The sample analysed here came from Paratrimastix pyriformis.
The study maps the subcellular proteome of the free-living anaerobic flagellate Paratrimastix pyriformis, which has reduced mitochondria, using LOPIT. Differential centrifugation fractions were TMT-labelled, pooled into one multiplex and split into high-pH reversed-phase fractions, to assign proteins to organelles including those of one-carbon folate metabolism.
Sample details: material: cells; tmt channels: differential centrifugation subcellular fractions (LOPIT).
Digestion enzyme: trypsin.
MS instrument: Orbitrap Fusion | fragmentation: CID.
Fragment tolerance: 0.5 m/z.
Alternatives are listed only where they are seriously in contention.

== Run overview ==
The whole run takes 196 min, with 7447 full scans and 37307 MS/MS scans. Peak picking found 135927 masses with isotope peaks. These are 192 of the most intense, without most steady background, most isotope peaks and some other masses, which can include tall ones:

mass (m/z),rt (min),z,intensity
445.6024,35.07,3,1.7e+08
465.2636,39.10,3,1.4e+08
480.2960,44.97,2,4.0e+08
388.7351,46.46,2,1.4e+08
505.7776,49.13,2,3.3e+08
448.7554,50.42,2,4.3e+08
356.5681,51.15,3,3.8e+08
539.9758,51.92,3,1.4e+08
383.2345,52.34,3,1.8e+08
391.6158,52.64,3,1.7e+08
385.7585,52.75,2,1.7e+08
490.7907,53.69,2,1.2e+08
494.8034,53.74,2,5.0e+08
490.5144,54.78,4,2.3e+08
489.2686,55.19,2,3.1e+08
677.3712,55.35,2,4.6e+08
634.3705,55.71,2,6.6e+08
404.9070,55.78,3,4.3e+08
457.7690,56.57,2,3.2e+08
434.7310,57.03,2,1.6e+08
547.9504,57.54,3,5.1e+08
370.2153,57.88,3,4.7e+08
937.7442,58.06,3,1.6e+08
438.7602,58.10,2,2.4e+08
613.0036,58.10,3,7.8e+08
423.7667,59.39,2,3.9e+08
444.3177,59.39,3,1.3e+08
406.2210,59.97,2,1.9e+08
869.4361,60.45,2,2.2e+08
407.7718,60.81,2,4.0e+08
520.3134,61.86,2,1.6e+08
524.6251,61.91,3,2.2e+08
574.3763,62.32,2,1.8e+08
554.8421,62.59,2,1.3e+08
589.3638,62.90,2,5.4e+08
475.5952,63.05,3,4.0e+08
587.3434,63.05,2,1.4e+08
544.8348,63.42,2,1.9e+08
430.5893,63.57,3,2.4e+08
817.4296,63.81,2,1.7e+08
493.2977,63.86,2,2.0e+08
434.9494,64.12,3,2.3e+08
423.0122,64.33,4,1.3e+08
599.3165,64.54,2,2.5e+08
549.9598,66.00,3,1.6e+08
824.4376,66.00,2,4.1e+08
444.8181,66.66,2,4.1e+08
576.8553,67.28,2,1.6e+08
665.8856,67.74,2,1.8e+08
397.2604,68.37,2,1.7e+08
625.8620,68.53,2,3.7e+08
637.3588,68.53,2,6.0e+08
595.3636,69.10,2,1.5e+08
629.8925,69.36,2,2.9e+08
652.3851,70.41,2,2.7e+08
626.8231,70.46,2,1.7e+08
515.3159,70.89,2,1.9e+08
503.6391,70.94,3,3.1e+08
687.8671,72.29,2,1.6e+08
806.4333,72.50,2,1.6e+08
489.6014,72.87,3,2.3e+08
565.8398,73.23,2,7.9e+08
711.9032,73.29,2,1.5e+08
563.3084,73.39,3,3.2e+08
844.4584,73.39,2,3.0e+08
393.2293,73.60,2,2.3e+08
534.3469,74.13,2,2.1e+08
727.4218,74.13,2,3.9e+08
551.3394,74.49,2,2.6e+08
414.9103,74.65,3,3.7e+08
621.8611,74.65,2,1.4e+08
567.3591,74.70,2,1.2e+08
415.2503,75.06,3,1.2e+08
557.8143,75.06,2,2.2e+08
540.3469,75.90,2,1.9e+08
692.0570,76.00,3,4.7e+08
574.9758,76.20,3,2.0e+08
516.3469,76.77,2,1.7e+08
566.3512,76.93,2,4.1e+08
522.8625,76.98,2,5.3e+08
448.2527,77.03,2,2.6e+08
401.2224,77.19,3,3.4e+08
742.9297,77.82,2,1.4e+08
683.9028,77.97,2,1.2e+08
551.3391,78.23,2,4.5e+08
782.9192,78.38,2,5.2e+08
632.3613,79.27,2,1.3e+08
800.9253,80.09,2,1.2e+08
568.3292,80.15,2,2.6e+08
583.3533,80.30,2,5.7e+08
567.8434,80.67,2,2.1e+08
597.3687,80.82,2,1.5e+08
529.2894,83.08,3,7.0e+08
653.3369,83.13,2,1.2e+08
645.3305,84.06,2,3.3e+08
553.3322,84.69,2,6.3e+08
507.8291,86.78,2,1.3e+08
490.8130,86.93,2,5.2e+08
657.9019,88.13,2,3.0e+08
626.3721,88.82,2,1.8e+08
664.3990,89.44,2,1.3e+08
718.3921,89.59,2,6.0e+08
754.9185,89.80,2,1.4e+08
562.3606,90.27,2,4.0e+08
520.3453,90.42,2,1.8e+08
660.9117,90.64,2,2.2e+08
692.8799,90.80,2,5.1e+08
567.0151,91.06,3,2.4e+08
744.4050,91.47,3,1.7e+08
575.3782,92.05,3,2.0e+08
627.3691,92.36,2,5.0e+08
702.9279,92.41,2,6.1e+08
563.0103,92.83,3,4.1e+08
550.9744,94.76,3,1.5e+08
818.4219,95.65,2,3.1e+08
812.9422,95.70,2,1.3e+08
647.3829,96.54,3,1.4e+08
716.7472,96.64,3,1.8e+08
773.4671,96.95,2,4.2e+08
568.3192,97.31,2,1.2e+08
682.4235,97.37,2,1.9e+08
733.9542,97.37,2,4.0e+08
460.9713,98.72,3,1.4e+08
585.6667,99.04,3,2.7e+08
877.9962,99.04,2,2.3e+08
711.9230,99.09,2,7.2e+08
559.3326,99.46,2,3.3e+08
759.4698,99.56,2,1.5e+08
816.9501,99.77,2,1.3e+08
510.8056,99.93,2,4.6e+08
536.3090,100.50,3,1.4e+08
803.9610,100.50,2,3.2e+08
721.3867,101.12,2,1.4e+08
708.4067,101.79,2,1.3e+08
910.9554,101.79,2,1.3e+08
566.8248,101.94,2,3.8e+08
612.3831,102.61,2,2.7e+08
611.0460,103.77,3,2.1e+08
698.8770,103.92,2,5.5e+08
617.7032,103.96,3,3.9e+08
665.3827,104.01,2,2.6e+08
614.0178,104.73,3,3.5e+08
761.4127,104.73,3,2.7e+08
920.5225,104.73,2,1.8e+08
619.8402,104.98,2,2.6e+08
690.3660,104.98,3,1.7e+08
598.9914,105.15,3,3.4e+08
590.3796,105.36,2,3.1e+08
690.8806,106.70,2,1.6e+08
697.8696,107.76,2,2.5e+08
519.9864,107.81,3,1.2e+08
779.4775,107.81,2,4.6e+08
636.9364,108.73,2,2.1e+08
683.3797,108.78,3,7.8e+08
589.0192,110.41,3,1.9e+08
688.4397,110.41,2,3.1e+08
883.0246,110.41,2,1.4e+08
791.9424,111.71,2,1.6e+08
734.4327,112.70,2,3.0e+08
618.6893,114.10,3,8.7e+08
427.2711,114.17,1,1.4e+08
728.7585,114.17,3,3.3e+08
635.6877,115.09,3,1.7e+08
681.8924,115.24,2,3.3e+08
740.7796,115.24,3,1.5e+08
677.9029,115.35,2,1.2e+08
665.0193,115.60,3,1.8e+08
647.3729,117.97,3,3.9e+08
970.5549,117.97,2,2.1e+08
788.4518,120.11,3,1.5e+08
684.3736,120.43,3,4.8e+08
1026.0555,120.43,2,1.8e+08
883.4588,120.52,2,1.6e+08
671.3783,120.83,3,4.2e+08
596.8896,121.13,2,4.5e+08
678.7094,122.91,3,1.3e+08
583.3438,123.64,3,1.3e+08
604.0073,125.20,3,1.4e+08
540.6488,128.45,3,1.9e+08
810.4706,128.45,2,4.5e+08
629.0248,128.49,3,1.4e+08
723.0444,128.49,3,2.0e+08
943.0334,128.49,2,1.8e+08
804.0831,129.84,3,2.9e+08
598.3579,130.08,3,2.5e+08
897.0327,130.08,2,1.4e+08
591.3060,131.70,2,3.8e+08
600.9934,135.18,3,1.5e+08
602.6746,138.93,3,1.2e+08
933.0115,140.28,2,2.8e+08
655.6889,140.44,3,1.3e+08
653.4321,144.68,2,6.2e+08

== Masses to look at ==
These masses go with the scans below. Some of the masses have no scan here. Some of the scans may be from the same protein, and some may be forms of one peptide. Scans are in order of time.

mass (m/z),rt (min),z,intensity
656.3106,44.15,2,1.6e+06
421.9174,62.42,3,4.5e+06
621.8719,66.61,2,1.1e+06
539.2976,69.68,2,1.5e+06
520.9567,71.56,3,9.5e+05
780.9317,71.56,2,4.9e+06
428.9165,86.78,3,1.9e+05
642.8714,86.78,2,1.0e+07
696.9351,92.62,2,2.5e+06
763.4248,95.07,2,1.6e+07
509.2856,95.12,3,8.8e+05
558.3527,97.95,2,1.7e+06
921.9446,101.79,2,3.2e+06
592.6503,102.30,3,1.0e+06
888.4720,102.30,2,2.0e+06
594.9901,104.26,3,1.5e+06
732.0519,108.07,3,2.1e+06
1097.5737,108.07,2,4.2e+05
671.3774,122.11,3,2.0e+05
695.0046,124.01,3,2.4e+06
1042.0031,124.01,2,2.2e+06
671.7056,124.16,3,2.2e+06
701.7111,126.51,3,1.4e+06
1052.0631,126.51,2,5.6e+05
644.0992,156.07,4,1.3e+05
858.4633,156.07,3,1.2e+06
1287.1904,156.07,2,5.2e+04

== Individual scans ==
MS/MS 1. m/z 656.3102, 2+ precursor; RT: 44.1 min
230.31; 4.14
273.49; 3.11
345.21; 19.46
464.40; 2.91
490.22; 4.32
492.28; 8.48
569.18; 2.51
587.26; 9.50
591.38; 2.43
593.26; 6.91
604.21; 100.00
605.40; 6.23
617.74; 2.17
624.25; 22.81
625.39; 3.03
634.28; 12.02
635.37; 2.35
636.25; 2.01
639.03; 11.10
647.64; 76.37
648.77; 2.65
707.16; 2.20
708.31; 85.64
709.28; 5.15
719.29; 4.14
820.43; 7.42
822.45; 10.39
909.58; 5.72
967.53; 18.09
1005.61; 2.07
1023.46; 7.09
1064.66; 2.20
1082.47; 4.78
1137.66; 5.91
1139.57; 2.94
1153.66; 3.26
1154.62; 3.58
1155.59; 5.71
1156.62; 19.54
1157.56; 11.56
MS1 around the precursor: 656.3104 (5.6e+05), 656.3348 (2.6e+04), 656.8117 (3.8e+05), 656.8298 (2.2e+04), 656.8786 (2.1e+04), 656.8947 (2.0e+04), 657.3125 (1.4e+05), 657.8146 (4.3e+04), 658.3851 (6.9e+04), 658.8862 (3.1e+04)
Possible sequences:
1) [TMT6plex]-DFTDNSNNR | 99%
Protein: Heterogeneous nuclear ribonucleoprotein L (PAPYR_4141, A0ABQ8UKL2)
Labelled peaks:
b1: 345.21
a2: 464.40
y4: 490.22
b2: 492.28
y5-NH3: 587.26
b3: 593.26
y5: 604.21
y5 isotope: 605.40
precursor-H2O++: 647.64
b4: 708.31
b4 isotope: 709.28
y6: 719.29
y7: 820.43
b5: 822.45
b6: 909.58
y8: 967.53
b7-H2O: 1005.61
b7: 1023.46
b8: 1137.66

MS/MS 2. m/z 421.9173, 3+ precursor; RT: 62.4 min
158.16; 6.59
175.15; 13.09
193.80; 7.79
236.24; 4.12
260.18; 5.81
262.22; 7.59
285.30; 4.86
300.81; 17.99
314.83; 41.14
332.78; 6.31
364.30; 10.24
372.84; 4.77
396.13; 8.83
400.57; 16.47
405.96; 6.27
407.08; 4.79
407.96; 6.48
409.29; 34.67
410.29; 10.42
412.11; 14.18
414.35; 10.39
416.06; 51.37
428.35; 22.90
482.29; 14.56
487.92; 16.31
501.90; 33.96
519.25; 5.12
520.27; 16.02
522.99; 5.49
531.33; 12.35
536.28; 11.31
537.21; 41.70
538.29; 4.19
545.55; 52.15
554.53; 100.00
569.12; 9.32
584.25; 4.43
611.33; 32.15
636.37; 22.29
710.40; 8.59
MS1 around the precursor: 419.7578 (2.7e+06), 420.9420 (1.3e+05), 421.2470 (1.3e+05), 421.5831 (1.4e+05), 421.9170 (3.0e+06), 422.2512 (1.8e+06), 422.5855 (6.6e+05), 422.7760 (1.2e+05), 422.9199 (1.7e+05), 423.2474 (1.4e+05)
Possible sequences:
1) [TMT6plex]-RLEVQFSR | 99%
Protein: Heterogeneous nuclear ribonucleoprotein L (PAPYR_4141, A0ABQ8UKL2)
Labelled peaks:
y1-NH3: 158.16
y1: 175.15
b1++: 193.80
y4-H2O++: 260.18
y2: 262.22
b3++: 314.83
b4++: 364.30
y3: 409.29
y3 isotope: 410.29
precursor-H2O+++: 416.06
b5++: 428.35
b2-NH3: 482.29
b6++: 501.90
y4-H2O: 519.25
y4-NH3: 520.27
b7-H2O++: 536.28
y4: 537.21
y4 isotope: 538.29
b7++: 545.55
b3-NH3: 611.33
y5: 636.37

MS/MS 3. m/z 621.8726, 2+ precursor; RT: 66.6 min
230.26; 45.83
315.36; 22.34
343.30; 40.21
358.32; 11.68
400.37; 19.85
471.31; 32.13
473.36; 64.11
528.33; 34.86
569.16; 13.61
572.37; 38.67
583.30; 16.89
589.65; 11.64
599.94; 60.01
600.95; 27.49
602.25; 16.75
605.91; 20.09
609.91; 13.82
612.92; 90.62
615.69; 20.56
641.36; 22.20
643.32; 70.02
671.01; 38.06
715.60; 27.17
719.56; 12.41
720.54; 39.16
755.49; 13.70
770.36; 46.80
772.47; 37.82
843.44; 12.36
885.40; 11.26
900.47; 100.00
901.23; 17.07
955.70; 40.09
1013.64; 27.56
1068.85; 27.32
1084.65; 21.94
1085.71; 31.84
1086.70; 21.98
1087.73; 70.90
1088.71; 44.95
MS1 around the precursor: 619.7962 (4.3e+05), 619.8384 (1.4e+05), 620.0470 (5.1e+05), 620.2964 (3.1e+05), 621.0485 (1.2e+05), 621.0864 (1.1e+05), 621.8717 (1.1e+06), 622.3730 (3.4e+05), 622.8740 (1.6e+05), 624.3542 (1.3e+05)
Possible sequences:
1) [TMT6plex]-LGATAPSQIR | 99%
Protein: Heterogeneous nuclear ribonucleoprotein L (PAPYR_4141, A0ABQ8UKL2)
Labelled peaks:
a1: 315.36
b1: 343.30
b2: 400.37
b3: 471.31
b4: 572.37
y5-NH3: 583.30
precursor-H2O++: 612.92
b5: 643.32
y7-NH3: 755.49
y7: 772.47
y8: 843.44
y9: 900.47
b8: 955.70
b9: 1068.85

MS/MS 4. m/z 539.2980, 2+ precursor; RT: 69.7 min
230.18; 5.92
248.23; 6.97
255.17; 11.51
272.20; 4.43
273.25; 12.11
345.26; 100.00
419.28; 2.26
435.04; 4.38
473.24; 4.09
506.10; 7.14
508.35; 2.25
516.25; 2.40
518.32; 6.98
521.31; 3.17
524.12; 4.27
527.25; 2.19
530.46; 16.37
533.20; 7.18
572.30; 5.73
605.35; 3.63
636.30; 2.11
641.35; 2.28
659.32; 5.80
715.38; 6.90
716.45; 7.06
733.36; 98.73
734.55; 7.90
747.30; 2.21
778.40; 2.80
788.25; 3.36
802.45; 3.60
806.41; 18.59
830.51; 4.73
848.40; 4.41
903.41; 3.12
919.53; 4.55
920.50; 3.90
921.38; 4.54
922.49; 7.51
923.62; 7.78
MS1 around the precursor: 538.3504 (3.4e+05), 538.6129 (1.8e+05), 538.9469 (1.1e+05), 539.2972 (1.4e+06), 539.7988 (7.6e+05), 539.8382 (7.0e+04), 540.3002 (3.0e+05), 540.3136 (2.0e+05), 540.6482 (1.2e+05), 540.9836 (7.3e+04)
Possible sequences:
1) [TMT6plex]-N[Deamidated]QVSFPR | 99%
Protein: Ribosomal protein L15 (PAPYR_7334, A0ABQ8UDB3)
Labelled peaks:
y2-NH3: 255.17
y2: 272.20
b1: 345.26
y3: 419.28
b2: 473.24
precursor-H2O++: 530.46
b3: 572.30
y5: 605.35
b4-H2O: 641.35
b4: 659.32
y6-H2O: 715.38
y6-NH3: 716.45
y6: 733.36
y6 isotope: 734.55
a5: 778.40
b5: 806.41
b6: 903.41

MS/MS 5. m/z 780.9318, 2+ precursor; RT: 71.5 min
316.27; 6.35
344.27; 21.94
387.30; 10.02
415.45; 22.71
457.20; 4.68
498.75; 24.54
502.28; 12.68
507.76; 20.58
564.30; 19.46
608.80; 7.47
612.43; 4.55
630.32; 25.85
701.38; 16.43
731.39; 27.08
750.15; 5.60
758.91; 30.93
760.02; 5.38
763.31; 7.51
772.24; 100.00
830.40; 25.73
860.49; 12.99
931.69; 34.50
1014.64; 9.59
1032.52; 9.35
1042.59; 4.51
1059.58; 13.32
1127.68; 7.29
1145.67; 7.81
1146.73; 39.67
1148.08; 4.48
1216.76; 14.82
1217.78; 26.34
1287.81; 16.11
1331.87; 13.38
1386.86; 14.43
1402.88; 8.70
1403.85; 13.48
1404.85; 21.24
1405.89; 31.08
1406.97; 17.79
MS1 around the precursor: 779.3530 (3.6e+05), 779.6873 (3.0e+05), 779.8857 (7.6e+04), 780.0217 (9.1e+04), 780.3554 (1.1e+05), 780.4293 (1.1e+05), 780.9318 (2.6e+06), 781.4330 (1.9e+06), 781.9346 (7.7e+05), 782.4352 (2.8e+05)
Possible sequences:
1) [TMT6plex]-NASQAETTLAAVR | 99%
Protein: Prefoldin subunit 3 (PAPYR_6203, A0ABQ8UH28)
Labelled peaks:
a1: 316.27
b1: 344.27
a2: 387.30
b2: 415.45
b3: 502.28
b4 or y6: 630.32
b5: 701.38
y7: 731.39
precursor-H2O++: 772.24
b6: 830.40
y8: 860.49
y9: 931.69
b8-H2O: 1014.64
b8: 1032.52
y10-NH3: 1042.59
y10: 1059.58
b9-H2O: 1127.68
b9: 1145.67
y11: 1146.73
b10: 1216.76
y12: 1217.78
b11: 1287.81
b12: 1386.86

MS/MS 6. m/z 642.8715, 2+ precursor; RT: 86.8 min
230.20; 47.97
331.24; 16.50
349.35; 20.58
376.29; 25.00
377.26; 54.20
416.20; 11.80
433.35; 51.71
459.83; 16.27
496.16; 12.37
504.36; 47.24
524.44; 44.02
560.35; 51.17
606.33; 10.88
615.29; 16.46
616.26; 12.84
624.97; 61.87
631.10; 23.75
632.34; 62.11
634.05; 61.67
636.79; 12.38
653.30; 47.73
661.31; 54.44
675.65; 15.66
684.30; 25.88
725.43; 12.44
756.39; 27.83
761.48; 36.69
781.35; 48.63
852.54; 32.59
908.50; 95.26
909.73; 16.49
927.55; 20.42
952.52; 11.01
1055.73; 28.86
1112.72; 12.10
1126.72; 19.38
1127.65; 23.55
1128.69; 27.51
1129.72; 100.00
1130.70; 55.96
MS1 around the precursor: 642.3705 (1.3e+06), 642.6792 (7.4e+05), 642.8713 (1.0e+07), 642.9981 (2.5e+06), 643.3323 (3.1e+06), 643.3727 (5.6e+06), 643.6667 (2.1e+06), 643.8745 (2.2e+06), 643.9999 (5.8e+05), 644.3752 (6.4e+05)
Possible sequences:
1) [TMT6plex]-FFEQAGK[TMT6plex] | 99%
Protein: Heterogeneous nuclear ribonucleoprotein L (PAPYR_4141, A0ABQ8UKL2)
Labelled peaks:
a1: 349.35
y1: 376.29
b1: 377.26
y2-NH3: 416.20
y2: 433.35
y3: 504.36
b2: 524.44
y4-NH3: 615.29
y4: 632.34
precursor-H2O++: 634.05
b3: 653.30
y5: 761.48
b4: 781.35
b5: 852.54
y6: 908.50

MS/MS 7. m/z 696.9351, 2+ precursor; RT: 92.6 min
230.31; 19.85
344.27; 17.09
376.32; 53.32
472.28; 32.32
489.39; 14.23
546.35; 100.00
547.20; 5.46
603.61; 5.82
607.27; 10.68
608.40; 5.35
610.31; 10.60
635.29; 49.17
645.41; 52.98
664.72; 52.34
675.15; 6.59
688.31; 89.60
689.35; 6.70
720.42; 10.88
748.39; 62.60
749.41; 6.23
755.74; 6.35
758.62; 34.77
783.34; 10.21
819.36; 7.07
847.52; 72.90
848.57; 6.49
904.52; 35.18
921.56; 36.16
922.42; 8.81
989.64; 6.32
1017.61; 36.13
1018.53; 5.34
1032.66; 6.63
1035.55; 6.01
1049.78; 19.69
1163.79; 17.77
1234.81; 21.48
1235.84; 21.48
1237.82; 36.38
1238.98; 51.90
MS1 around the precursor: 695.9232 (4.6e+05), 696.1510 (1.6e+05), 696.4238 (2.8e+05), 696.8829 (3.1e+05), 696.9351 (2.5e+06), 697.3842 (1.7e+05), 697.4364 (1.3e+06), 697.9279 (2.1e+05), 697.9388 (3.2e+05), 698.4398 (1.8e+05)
Possible sequences:
1) [TMT6plex]-NQYLVGIK[TMT6plex] | 99%
Protein: Ribosomal protein L15 (PAPYR_7334, A0ABQ8UDB3)
Labelled peaks:
b1: 344.27
y1: 376.32
b2: 472.28
y2: 489.39
y3: 546.35
y3 isotope: 547.20
a3: 607.27
b3: 635.29
y4: 645.41
precursor-H2O++: 688.31
a4: 720.42
b4: 748.39
b4 isotope: 749.41
y5: 758.62
b5: 847.52
b5 isotope: 848.57
b6: 904.52
y6: 921.56
y6 isotope: 922.42
a7: 989.64
b7: 1017.61
b7 isotope: 1018.53
y7-NH3: 1032.66
y7: 1049.78

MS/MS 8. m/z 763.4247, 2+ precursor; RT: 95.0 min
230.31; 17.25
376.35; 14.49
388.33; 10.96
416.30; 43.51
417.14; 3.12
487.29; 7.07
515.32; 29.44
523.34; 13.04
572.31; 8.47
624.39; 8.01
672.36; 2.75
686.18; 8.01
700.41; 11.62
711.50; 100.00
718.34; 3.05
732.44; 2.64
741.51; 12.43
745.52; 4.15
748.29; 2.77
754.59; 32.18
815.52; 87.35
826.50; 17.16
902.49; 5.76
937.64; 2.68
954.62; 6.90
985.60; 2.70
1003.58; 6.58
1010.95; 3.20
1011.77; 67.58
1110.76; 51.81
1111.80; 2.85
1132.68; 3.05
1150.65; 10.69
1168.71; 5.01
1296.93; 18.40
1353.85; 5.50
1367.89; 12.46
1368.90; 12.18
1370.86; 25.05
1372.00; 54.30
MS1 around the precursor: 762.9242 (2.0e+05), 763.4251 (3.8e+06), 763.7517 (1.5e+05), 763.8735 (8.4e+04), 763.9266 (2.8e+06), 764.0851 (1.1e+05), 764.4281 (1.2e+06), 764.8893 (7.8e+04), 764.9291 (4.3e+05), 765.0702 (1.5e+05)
Possible sequences:
1) [TMT6plex]-WVGQDSTFK[TMT6plex] | 99%
Protein: Ribosomal protein L15 (PAPYR_7334, A0ABQ8UDB3)
Labelled peaks:
y1: 376.35
a1: 388.33
b1: 416.30
b1 isotope: 417.14
a2: 487.29
b2: 515.32
y2: 523.34
b3: 572.31
y3: 624.39
a4: 672.36
b4: 700.41
y4: 711.50
precursor-H2O++: 754.59
b5: 815.52
y5: 826.50
b6: 902.49
y6-NH3: 937.64
y6: 954.62
b7-H2O: 985.60
b7: 1003.58
y7: 1011.77
y8: 1110.76
y8 isotope: 1111.80
b8-H2O: 1132.68
b8: 1150.65

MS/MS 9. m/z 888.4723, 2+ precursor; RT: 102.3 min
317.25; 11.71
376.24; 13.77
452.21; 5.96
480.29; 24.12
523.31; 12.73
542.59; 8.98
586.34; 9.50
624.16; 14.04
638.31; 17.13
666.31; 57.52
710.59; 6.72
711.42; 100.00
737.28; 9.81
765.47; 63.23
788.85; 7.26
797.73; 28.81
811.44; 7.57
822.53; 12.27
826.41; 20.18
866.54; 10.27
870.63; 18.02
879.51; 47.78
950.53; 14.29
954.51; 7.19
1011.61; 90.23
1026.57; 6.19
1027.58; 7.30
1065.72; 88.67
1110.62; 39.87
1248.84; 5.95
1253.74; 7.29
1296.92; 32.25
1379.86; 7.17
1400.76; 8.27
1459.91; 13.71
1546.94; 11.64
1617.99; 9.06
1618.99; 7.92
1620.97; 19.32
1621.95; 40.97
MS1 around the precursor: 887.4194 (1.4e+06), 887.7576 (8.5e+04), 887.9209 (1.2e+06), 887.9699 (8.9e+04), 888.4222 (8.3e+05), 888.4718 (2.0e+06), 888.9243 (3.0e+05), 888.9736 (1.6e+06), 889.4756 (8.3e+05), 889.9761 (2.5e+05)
Compared with scan 8, this peptide measures about 250.10 Da heavier. Recurring here: that scan's y1, y2, y3, y4, y5, y6, y7 and y8. Moved by the same mass: that scan's b1 to 666.31 (b3 here), b2 to 765.47 (b4 here), b3 to 822.53 (b5 here), b4 to 950.53 (b6 here), b5 to 1065.72 (b7 here).
Possible sequences:
1) [TMT6plex]-SYWVGQDSTFK[TMT6plex] | 99%
Protein: Ribosomal protein L15 (PAPYR_7334, A0ABQ8UDB3)
Labelled peaks:
b1: 317.25
y1: 376.24
a2: 452.21
b2: 480.29
y2: 523.31
y3: 624.16
a3: 638.31
b3: 666.31
y4: 711.42
a4: 737.28
b4: 765.47
b5: 822.53
y5: 826.41
precursor-H2O++: 879.51
b6: 950.53
y6: 954.51
y7: 1011.61
b7: 1065.72
y8: 1110.62
b9: 1253.74
y9: 1296.92
b10: 1400.76
y10: 1459.91

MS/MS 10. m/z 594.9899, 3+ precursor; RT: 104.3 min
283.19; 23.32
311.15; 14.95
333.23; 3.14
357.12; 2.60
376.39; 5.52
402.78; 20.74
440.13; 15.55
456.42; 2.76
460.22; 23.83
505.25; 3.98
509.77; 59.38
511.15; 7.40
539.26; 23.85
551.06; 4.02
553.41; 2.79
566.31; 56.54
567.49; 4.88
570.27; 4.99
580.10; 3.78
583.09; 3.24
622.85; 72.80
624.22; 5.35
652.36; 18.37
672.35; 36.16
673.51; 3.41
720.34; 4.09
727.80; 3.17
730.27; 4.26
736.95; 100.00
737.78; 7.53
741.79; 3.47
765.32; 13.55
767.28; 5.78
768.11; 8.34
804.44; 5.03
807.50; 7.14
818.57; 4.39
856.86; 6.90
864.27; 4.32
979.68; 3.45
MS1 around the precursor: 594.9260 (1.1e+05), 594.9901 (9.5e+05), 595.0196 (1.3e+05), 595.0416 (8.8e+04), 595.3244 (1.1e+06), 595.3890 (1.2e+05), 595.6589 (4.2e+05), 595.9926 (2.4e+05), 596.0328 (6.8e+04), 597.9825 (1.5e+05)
Possible sequences:
1) FYEVILVDPNHPAIR | 98%
Protein: Ribosomal protein L15 (PAPYR_7334, A0ABQ8UDB3)
Labelled peaks:
a2: 283.19
b2: 311.15
y7++: 402.78
b3: 440.13
y4: 456.42
y8++: 460.22
y9++: 509.77
b4: 539.26
y10++: 566.31
y11++: 622.85
b5: 652.36
y12++: 672.35
y13++: 736.95
b6: 765.32
y7: 804.44
y14++: 818.57

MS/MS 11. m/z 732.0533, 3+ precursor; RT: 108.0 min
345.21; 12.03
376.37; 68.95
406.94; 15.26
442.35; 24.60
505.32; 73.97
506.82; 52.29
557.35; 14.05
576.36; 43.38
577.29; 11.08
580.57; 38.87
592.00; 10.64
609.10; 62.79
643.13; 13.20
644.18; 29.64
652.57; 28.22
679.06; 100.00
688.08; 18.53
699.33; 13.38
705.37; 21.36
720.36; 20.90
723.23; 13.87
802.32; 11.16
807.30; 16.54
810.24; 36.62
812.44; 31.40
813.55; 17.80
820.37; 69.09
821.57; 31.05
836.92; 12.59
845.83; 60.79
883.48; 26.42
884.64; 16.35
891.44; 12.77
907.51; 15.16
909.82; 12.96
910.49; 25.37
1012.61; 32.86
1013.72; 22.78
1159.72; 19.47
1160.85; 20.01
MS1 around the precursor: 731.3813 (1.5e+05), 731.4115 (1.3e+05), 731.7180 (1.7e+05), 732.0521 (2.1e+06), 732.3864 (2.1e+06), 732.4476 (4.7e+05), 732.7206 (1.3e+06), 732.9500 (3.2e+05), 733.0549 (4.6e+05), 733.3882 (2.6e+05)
Possible sequences:
1) [TMT6plex]-NGVQALAEFGSADEAEK[TMT6plex] | 99%
Protein: Heterogeneous nuclear ribonucleoprotein L (PAPYR_4141, A0ABQ8UKL2)
Labelled peaks:
y1: 376.37
b6++: 406.94
b7++: 442.35
y2: 505.32
b8++: 506.82
y3: 576.36
y3 isotope: 577.29
b9++: 580.57
y9++: 592.00
b10++: 609.10
b11++: 652.57
b12-H2O++: 679.06
b12++: 688.08
b5: 699.33
y4: 705.37
b14++: 810.24
b6: 812.44
b6 isotope: 813.55
y5: 820.37
b15++: 845.83
b7: 883.48
b7 isotope: 884.64
y6: 891.44
b16++: 909.82
b8: 1012.61
b8 isotope: 1013.72
b9: 1159.72

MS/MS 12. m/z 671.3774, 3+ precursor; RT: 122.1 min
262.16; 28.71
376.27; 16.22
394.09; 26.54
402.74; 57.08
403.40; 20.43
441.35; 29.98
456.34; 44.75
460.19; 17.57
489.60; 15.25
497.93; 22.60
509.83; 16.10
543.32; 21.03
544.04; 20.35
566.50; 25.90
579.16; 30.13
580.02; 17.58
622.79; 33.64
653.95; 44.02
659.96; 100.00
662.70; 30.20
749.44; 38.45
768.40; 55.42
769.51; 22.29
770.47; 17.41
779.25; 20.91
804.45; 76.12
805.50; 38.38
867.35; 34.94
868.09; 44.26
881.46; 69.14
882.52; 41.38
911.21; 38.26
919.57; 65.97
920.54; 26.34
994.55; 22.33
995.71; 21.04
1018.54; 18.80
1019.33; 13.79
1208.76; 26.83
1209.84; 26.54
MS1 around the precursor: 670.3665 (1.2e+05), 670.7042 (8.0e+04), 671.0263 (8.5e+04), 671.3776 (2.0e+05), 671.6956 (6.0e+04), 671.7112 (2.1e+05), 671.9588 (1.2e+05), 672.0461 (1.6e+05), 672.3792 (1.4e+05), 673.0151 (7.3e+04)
Compared with scan 10, the neutral mass is about 229.16 Da heavier. The peaks in common include scan 10's y4, y7, y7++, y8++, y9++, y10++ and y11++. Moved by the same mass: scan 10's b4 to 768.40, b5 to 881.46, b6 to 994.55.
Possible sequences:
1) [TMT6plex]-FYEVILVDPNHPAIR | 90%
Protein: Ribosomal protein L15 (PAPYR_7334, A0ABQ8UDB3)
Labelled peaks:
y7++: 402.74
b5++: 441.35
y4: 456.34
y8++: 460.19
b6++: 497.93
y9++: 509.83
y10++: 566.50
y11++: 622.79
b4: 768.40
b4 isotope: 769.51
b11++: 779.25
y7: 804.45
y7 isotope: 805.50
b5: 881.46
b5 isotope: 882.52
b14++ or y8: 919.57
b6: 994.55
y9: 1018.54
b8: 1208.76

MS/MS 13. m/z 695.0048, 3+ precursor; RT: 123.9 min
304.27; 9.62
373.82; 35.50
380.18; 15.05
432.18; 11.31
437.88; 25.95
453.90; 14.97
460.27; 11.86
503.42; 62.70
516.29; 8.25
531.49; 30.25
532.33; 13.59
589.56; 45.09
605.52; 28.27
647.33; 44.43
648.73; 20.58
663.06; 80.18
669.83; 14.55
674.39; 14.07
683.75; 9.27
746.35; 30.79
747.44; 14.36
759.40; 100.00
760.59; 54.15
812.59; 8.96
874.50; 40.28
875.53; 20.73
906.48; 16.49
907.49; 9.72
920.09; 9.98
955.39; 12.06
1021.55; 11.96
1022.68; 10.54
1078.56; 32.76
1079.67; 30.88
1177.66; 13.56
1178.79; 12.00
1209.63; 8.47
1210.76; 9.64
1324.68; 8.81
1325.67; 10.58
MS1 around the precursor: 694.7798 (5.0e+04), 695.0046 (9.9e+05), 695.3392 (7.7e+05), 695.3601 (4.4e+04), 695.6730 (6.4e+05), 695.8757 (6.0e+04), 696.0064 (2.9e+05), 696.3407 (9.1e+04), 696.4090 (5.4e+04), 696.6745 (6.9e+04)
Possible sequences:
1) [TMT6plex]-AGSAMVQMGDFPMADVAR | 99%
Protein: Heterogeneous nuclear ribonucleoprotein L (PAPYR_4141, A0ABQ8UKL2)
Labelled peaks:
b6++: 373.82
y7++: 380.18
b7++: 437.88
y8++: 453.90
y4: 460.27
b8++: 503.42
b4: 516.29
b10++: 589.56
y11++: 605.52
b5: 647.33
b11++: 663.06
b6: 746.35
b6 isotope: 747.44
y7: 759.40
y7 isotope: 760.59
b14++: 812.59
b7: 874.50
b7 isotope: 875.53
y8: 906.48
y8 isotope: 907.49
b17++: 955.39
y9: 1021.55
y10: 1078.56
b10: 1177.66
b10 isotope: 1178.79
y11: 1209.63
b11: 1324.68

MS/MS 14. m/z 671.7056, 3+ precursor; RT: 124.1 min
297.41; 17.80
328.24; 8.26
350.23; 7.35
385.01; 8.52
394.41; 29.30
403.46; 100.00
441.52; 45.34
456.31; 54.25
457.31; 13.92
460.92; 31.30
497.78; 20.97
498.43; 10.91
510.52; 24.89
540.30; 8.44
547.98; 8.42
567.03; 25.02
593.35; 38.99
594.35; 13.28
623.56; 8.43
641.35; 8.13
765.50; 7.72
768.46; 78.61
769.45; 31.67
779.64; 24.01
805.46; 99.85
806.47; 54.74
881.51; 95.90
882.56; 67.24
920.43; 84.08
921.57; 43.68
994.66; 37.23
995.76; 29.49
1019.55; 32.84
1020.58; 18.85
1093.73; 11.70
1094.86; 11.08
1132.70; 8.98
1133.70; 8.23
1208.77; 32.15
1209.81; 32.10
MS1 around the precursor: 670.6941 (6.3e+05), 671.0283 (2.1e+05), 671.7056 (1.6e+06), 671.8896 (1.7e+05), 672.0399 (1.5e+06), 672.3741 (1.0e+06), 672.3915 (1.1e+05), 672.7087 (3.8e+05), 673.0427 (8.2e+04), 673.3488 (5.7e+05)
Compared with scan 12, the neutral mass is about 0.98 Da heavier. The peaks in common include that scan's b4, b5, b6, b6++, b8, b11++ and y4.
Possible sequences:
1) [TMT6plex]-FYEVILVDPN[Deamidated]HPAIR | 95%
Protein: Ribosomal protein L15 (PAPYR_7334, A0ABQ8UDB3)
Labelled peaks:
y5++: 297.41
y7++: 403.46
y4: 456.31
y4 isotope: 457.31
y8++: 460.92
b6++: 497.78
y9++: 510.52
b2: 540.30
y10++: 567.03
y5: 593.35
y5 isotope: 594.35
y11++: 623.56
a3: 641.35
b4: 768.46
b4 isotope: 769.45
b11++: 779.64
y7: 805.46
y7 isotope: 806.47
b5: 881.51
b5 isotope: 882.56
y8: 920.43
y8 isotope: 921.57
b6: 994.66
b6 isotope: 995.76
y9: 1019.55
y9 isotope: 1020.58
b7: 1093.73
y10: 1132.70
b8: 1208.77

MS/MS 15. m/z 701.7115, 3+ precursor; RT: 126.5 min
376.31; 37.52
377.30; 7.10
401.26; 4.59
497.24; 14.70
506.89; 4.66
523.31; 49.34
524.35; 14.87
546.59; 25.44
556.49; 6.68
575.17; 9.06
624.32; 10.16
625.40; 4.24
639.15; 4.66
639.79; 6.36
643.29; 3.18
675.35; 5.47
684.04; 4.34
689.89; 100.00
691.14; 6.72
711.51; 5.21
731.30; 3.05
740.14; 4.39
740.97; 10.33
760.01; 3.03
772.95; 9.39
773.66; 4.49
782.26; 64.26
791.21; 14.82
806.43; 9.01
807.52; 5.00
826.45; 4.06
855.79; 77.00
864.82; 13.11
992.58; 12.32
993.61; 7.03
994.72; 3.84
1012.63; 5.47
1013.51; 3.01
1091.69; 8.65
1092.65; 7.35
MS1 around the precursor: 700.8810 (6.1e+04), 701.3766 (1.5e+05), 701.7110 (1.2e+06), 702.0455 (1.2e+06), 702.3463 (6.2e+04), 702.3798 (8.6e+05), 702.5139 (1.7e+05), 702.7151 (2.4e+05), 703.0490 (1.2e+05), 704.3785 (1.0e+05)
Compared with scan 9, this peptide measures about 327.18 Da heavier. The peaks in common include that scan's y1, y2, y3, y4 and y5.
Possible sequences:
1) [TMT6plex]-VLNSYWVGQ[Deamidated]DSTFK[TMT6plex] | 90%
Protein: Ribosomal protein L15 (PAPYR_7334, A0ABQ8UDB3)
Labelled peaks:
y1: 376.31
y1 isotope: 377.30
y7++: 506.89
y2: 523.31
y2 isotope: 524.35
b7++: 546.59
b8++: 575.17
y3: 624.32
b4: 643.29
y4: 711.51
b12-H2O++: 782.26
b12++: 791.21
b5: 806.43
b5 isotope: 807.52
y5: 826.45
b13-H2O++: 855.79
b13++: 864.82
b6: 992.58
b6 isotope: 993.61
y7: 1012.63
y7 isotope: 1013.51
b7: 1091.69
b7 isotope: 1092.65

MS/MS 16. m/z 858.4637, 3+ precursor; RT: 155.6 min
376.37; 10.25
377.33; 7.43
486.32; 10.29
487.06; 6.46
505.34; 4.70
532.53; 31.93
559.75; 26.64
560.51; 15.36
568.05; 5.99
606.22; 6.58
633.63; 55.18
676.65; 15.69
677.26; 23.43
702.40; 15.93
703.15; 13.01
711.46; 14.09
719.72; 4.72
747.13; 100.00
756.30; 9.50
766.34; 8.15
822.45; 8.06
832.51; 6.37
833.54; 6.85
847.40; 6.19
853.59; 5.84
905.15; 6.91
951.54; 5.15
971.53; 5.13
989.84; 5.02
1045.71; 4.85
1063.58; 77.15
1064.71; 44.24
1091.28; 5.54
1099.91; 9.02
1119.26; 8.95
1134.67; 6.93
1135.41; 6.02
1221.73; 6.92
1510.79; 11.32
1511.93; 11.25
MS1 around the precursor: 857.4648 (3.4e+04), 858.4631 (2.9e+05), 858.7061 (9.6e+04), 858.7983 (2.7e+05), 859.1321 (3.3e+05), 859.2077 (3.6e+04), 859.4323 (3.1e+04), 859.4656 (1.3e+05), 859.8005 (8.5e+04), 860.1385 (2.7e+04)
Possible sequences:
1) [TMT6plex]-FPPTSVLFFSSAPLSC[Carbamidomethyl]TEK[TMT6plex] | 99%
Protein: Heterogeneous nuclear ribonucleoprotein L (PAPYR_4141, A0ABQ8UKL2)
Labelled peaks:
y1: 376.37
b1: 377.33
b7++: 486.32
y2: 505.34
y7++: 532.53
y8++: 568.05
b9++: 633.63
b10++: 677.26
b11-H2O++: 711.46
b12-H2O++: 747.13
b12++: 756.30
y4: 766.34
y5: 853.59
y15++: 951.54
b7: 971.53
y7-H2O: 1045.71
y7: 1063.58
y7 isotope: 1064.71
b18++: 1099.91
y8: 1134.67
y9: 1221.73
b12: 1510.79
b12 isotope: 1511.93

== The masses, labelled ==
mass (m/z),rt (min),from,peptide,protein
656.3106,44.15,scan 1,[TMT6plex]-DFTDNSNNR,Heterogeneous nuclear ribonucleoprotein L (A0ABQ8UKL2)
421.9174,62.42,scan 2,[TMT6plex]-RLEVQFSR,Heterogeneous nuclear ribonucleoprotein L (A0ABQ8UKL2)
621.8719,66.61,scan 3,[TMT6plex]-LGATAPSQIR,Heterogeneous nuclear ribonucleoprotein L (A0ABQ8UKL2)
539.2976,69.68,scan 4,[TMT6plex]-N[Deamidated]QVSFPR,Ribosomal protein L15 (A0ABQ8UDB3)
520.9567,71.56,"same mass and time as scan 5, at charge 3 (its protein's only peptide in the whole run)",[TMT6plex]-NASQAETTLAAVR,Prefoldin subunit 3 (A0ABQ8UH28) (rests on one peptide)
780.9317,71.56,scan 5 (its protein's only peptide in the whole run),[TMT6plex]-NASQAETTLAAVR,Prefoldin subunit 3 (A0ABQ8UH28) (rests on one peptide)
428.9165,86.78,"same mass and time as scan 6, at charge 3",[TMT6plex]-FFEQAGK[TMT6plex],Heterogeneous nuclear ribonucleoprotein L (A0ABQ8UKL2)
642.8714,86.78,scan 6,[TMT6plex]-FFEQAGK[TMT6plex],Heterogeneous nuclear ribonucleoprotein L (A0ABQ8UKL2)
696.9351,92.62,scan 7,[TMT6plex]-NQYLVGIK[TMT6plex],Ribosomal protein L15 (A0ABQ8UDB3)
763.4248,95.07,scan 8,[TMT6plex]-WVGQDSTFK[TMT6plex],Ribosomal protein L15 (A0ABQ8UDB3)
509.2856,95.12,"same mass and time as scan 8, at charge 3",[TMT6plex]-WVGQDSTFK[TMT6plex],Ribosomal protein L15 (A0ABQ8UDB3)
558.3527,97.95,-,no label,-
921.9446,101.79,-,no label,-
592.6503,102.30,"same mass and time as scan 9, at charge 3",[TMT6plex]-SYWVGQDSTFK[TMT6plex],Ribosomal protein L15 (A0ABQ8UDB3)
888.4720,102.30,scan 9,[TMT6plex]-SYWVGQDSTFK[TMT6plex],Ribosomal protein L15 (A0ABQ8UDB3)
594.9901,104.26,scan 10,FYEVILVDPNHPAIR,Ribosomal protein L15 (A0ABQ8UDB3)
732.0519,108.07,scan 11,[TMT6plex]-NGVQALAEFGSADEAEK[TMT6plex],Heterogeneous nuclear ribonucleoprotein L (A0ABQ8UKL2)
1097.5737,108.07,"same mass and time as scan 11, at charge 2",[TMT6plex]-NGVQALAEFGSADEAEK[TMT6plex],Heterogeneous nuclear ribonucleoprotein L (A0ABQ8UKL2)
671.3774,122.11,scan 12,[TMT6plex]-FYEVILVDPNHPAIR,Ribosomal protein L15 (A0ABQ8UDB3)
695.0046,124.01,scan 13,[TMT6plex]-AGSAMVQMGDFPMADVAR,Heterogeneous nuclear ribonucleoprotein L (A0ABQ8UKL2)
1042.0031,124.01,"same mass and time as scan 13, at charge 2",[TMT6plex]-AGSAMVQMGDFPMADVAR,Heterogeneous nuclear ribonucleoprotein L (A0ABQ8UKL2)
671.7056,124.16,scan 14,[TMT6plex]-FYEVILVDPN[Deamidated]HPAIR,Ribosomal protein L15 (A0ABQ8UDB3)
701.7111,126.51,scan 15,[TMT6plex]-VLNSYWVGQ[Deamidated]DSTFK[TMT6plex],Ribosomal protein L15 (A0ABQ8UDB3)
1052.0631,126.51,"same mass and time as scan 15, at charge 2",[TMT6plex]-VLNSYWVGQ[Deamidated]DSTFK[TMT6plex],Ribosomal protein L15 (A0ABQ8UDB3)
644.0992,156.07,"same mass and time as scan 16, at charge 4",[TMT6plex]-FPPTSVLFFSSAPLSC[Carbamidomethyl]TEK[TMT6plex],Heterogeneous nuclear ribonucleoprotein L (A0ABQ8UKL2)
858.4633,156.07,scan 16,[TMT6plex]-FPPTSVLFFSSAPLSC[Carbamidomethyl]TEK[TMT6plex],Heterogeneous nuclear ribonucleoprotein L (A0ABQ8UKL2)
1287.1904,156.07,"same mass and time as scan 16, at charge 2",[TMT6plex]-FPPTSVLFFSSAPLSC[Carbamidomethyl]TEK[TMT6plex],Heterogeneous nuclear ribonucleoprotein L (A0ABQ8UKL2)

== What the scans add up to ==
- Scans 1, 2, 3, 6, 11, 13 and 16: 7 peptides of Heterogeneous nuclear ribonucleoprotein L (PAPYR_4141, A0ABQ8UKL2). These scans cover residues 157-173, 355-372, 384-391, 407-415, 428-446 and 455-471 of its 530 residues.
- Scans 4, 7, 8, 9, 10, 12, 14 and 15: 6 peptides of Ribosomal protein L15 (PAPYR_7334, A0ABQ8UDB3). These scans cover residues 84-91, 113-141 and 194-200 of its 202 residues.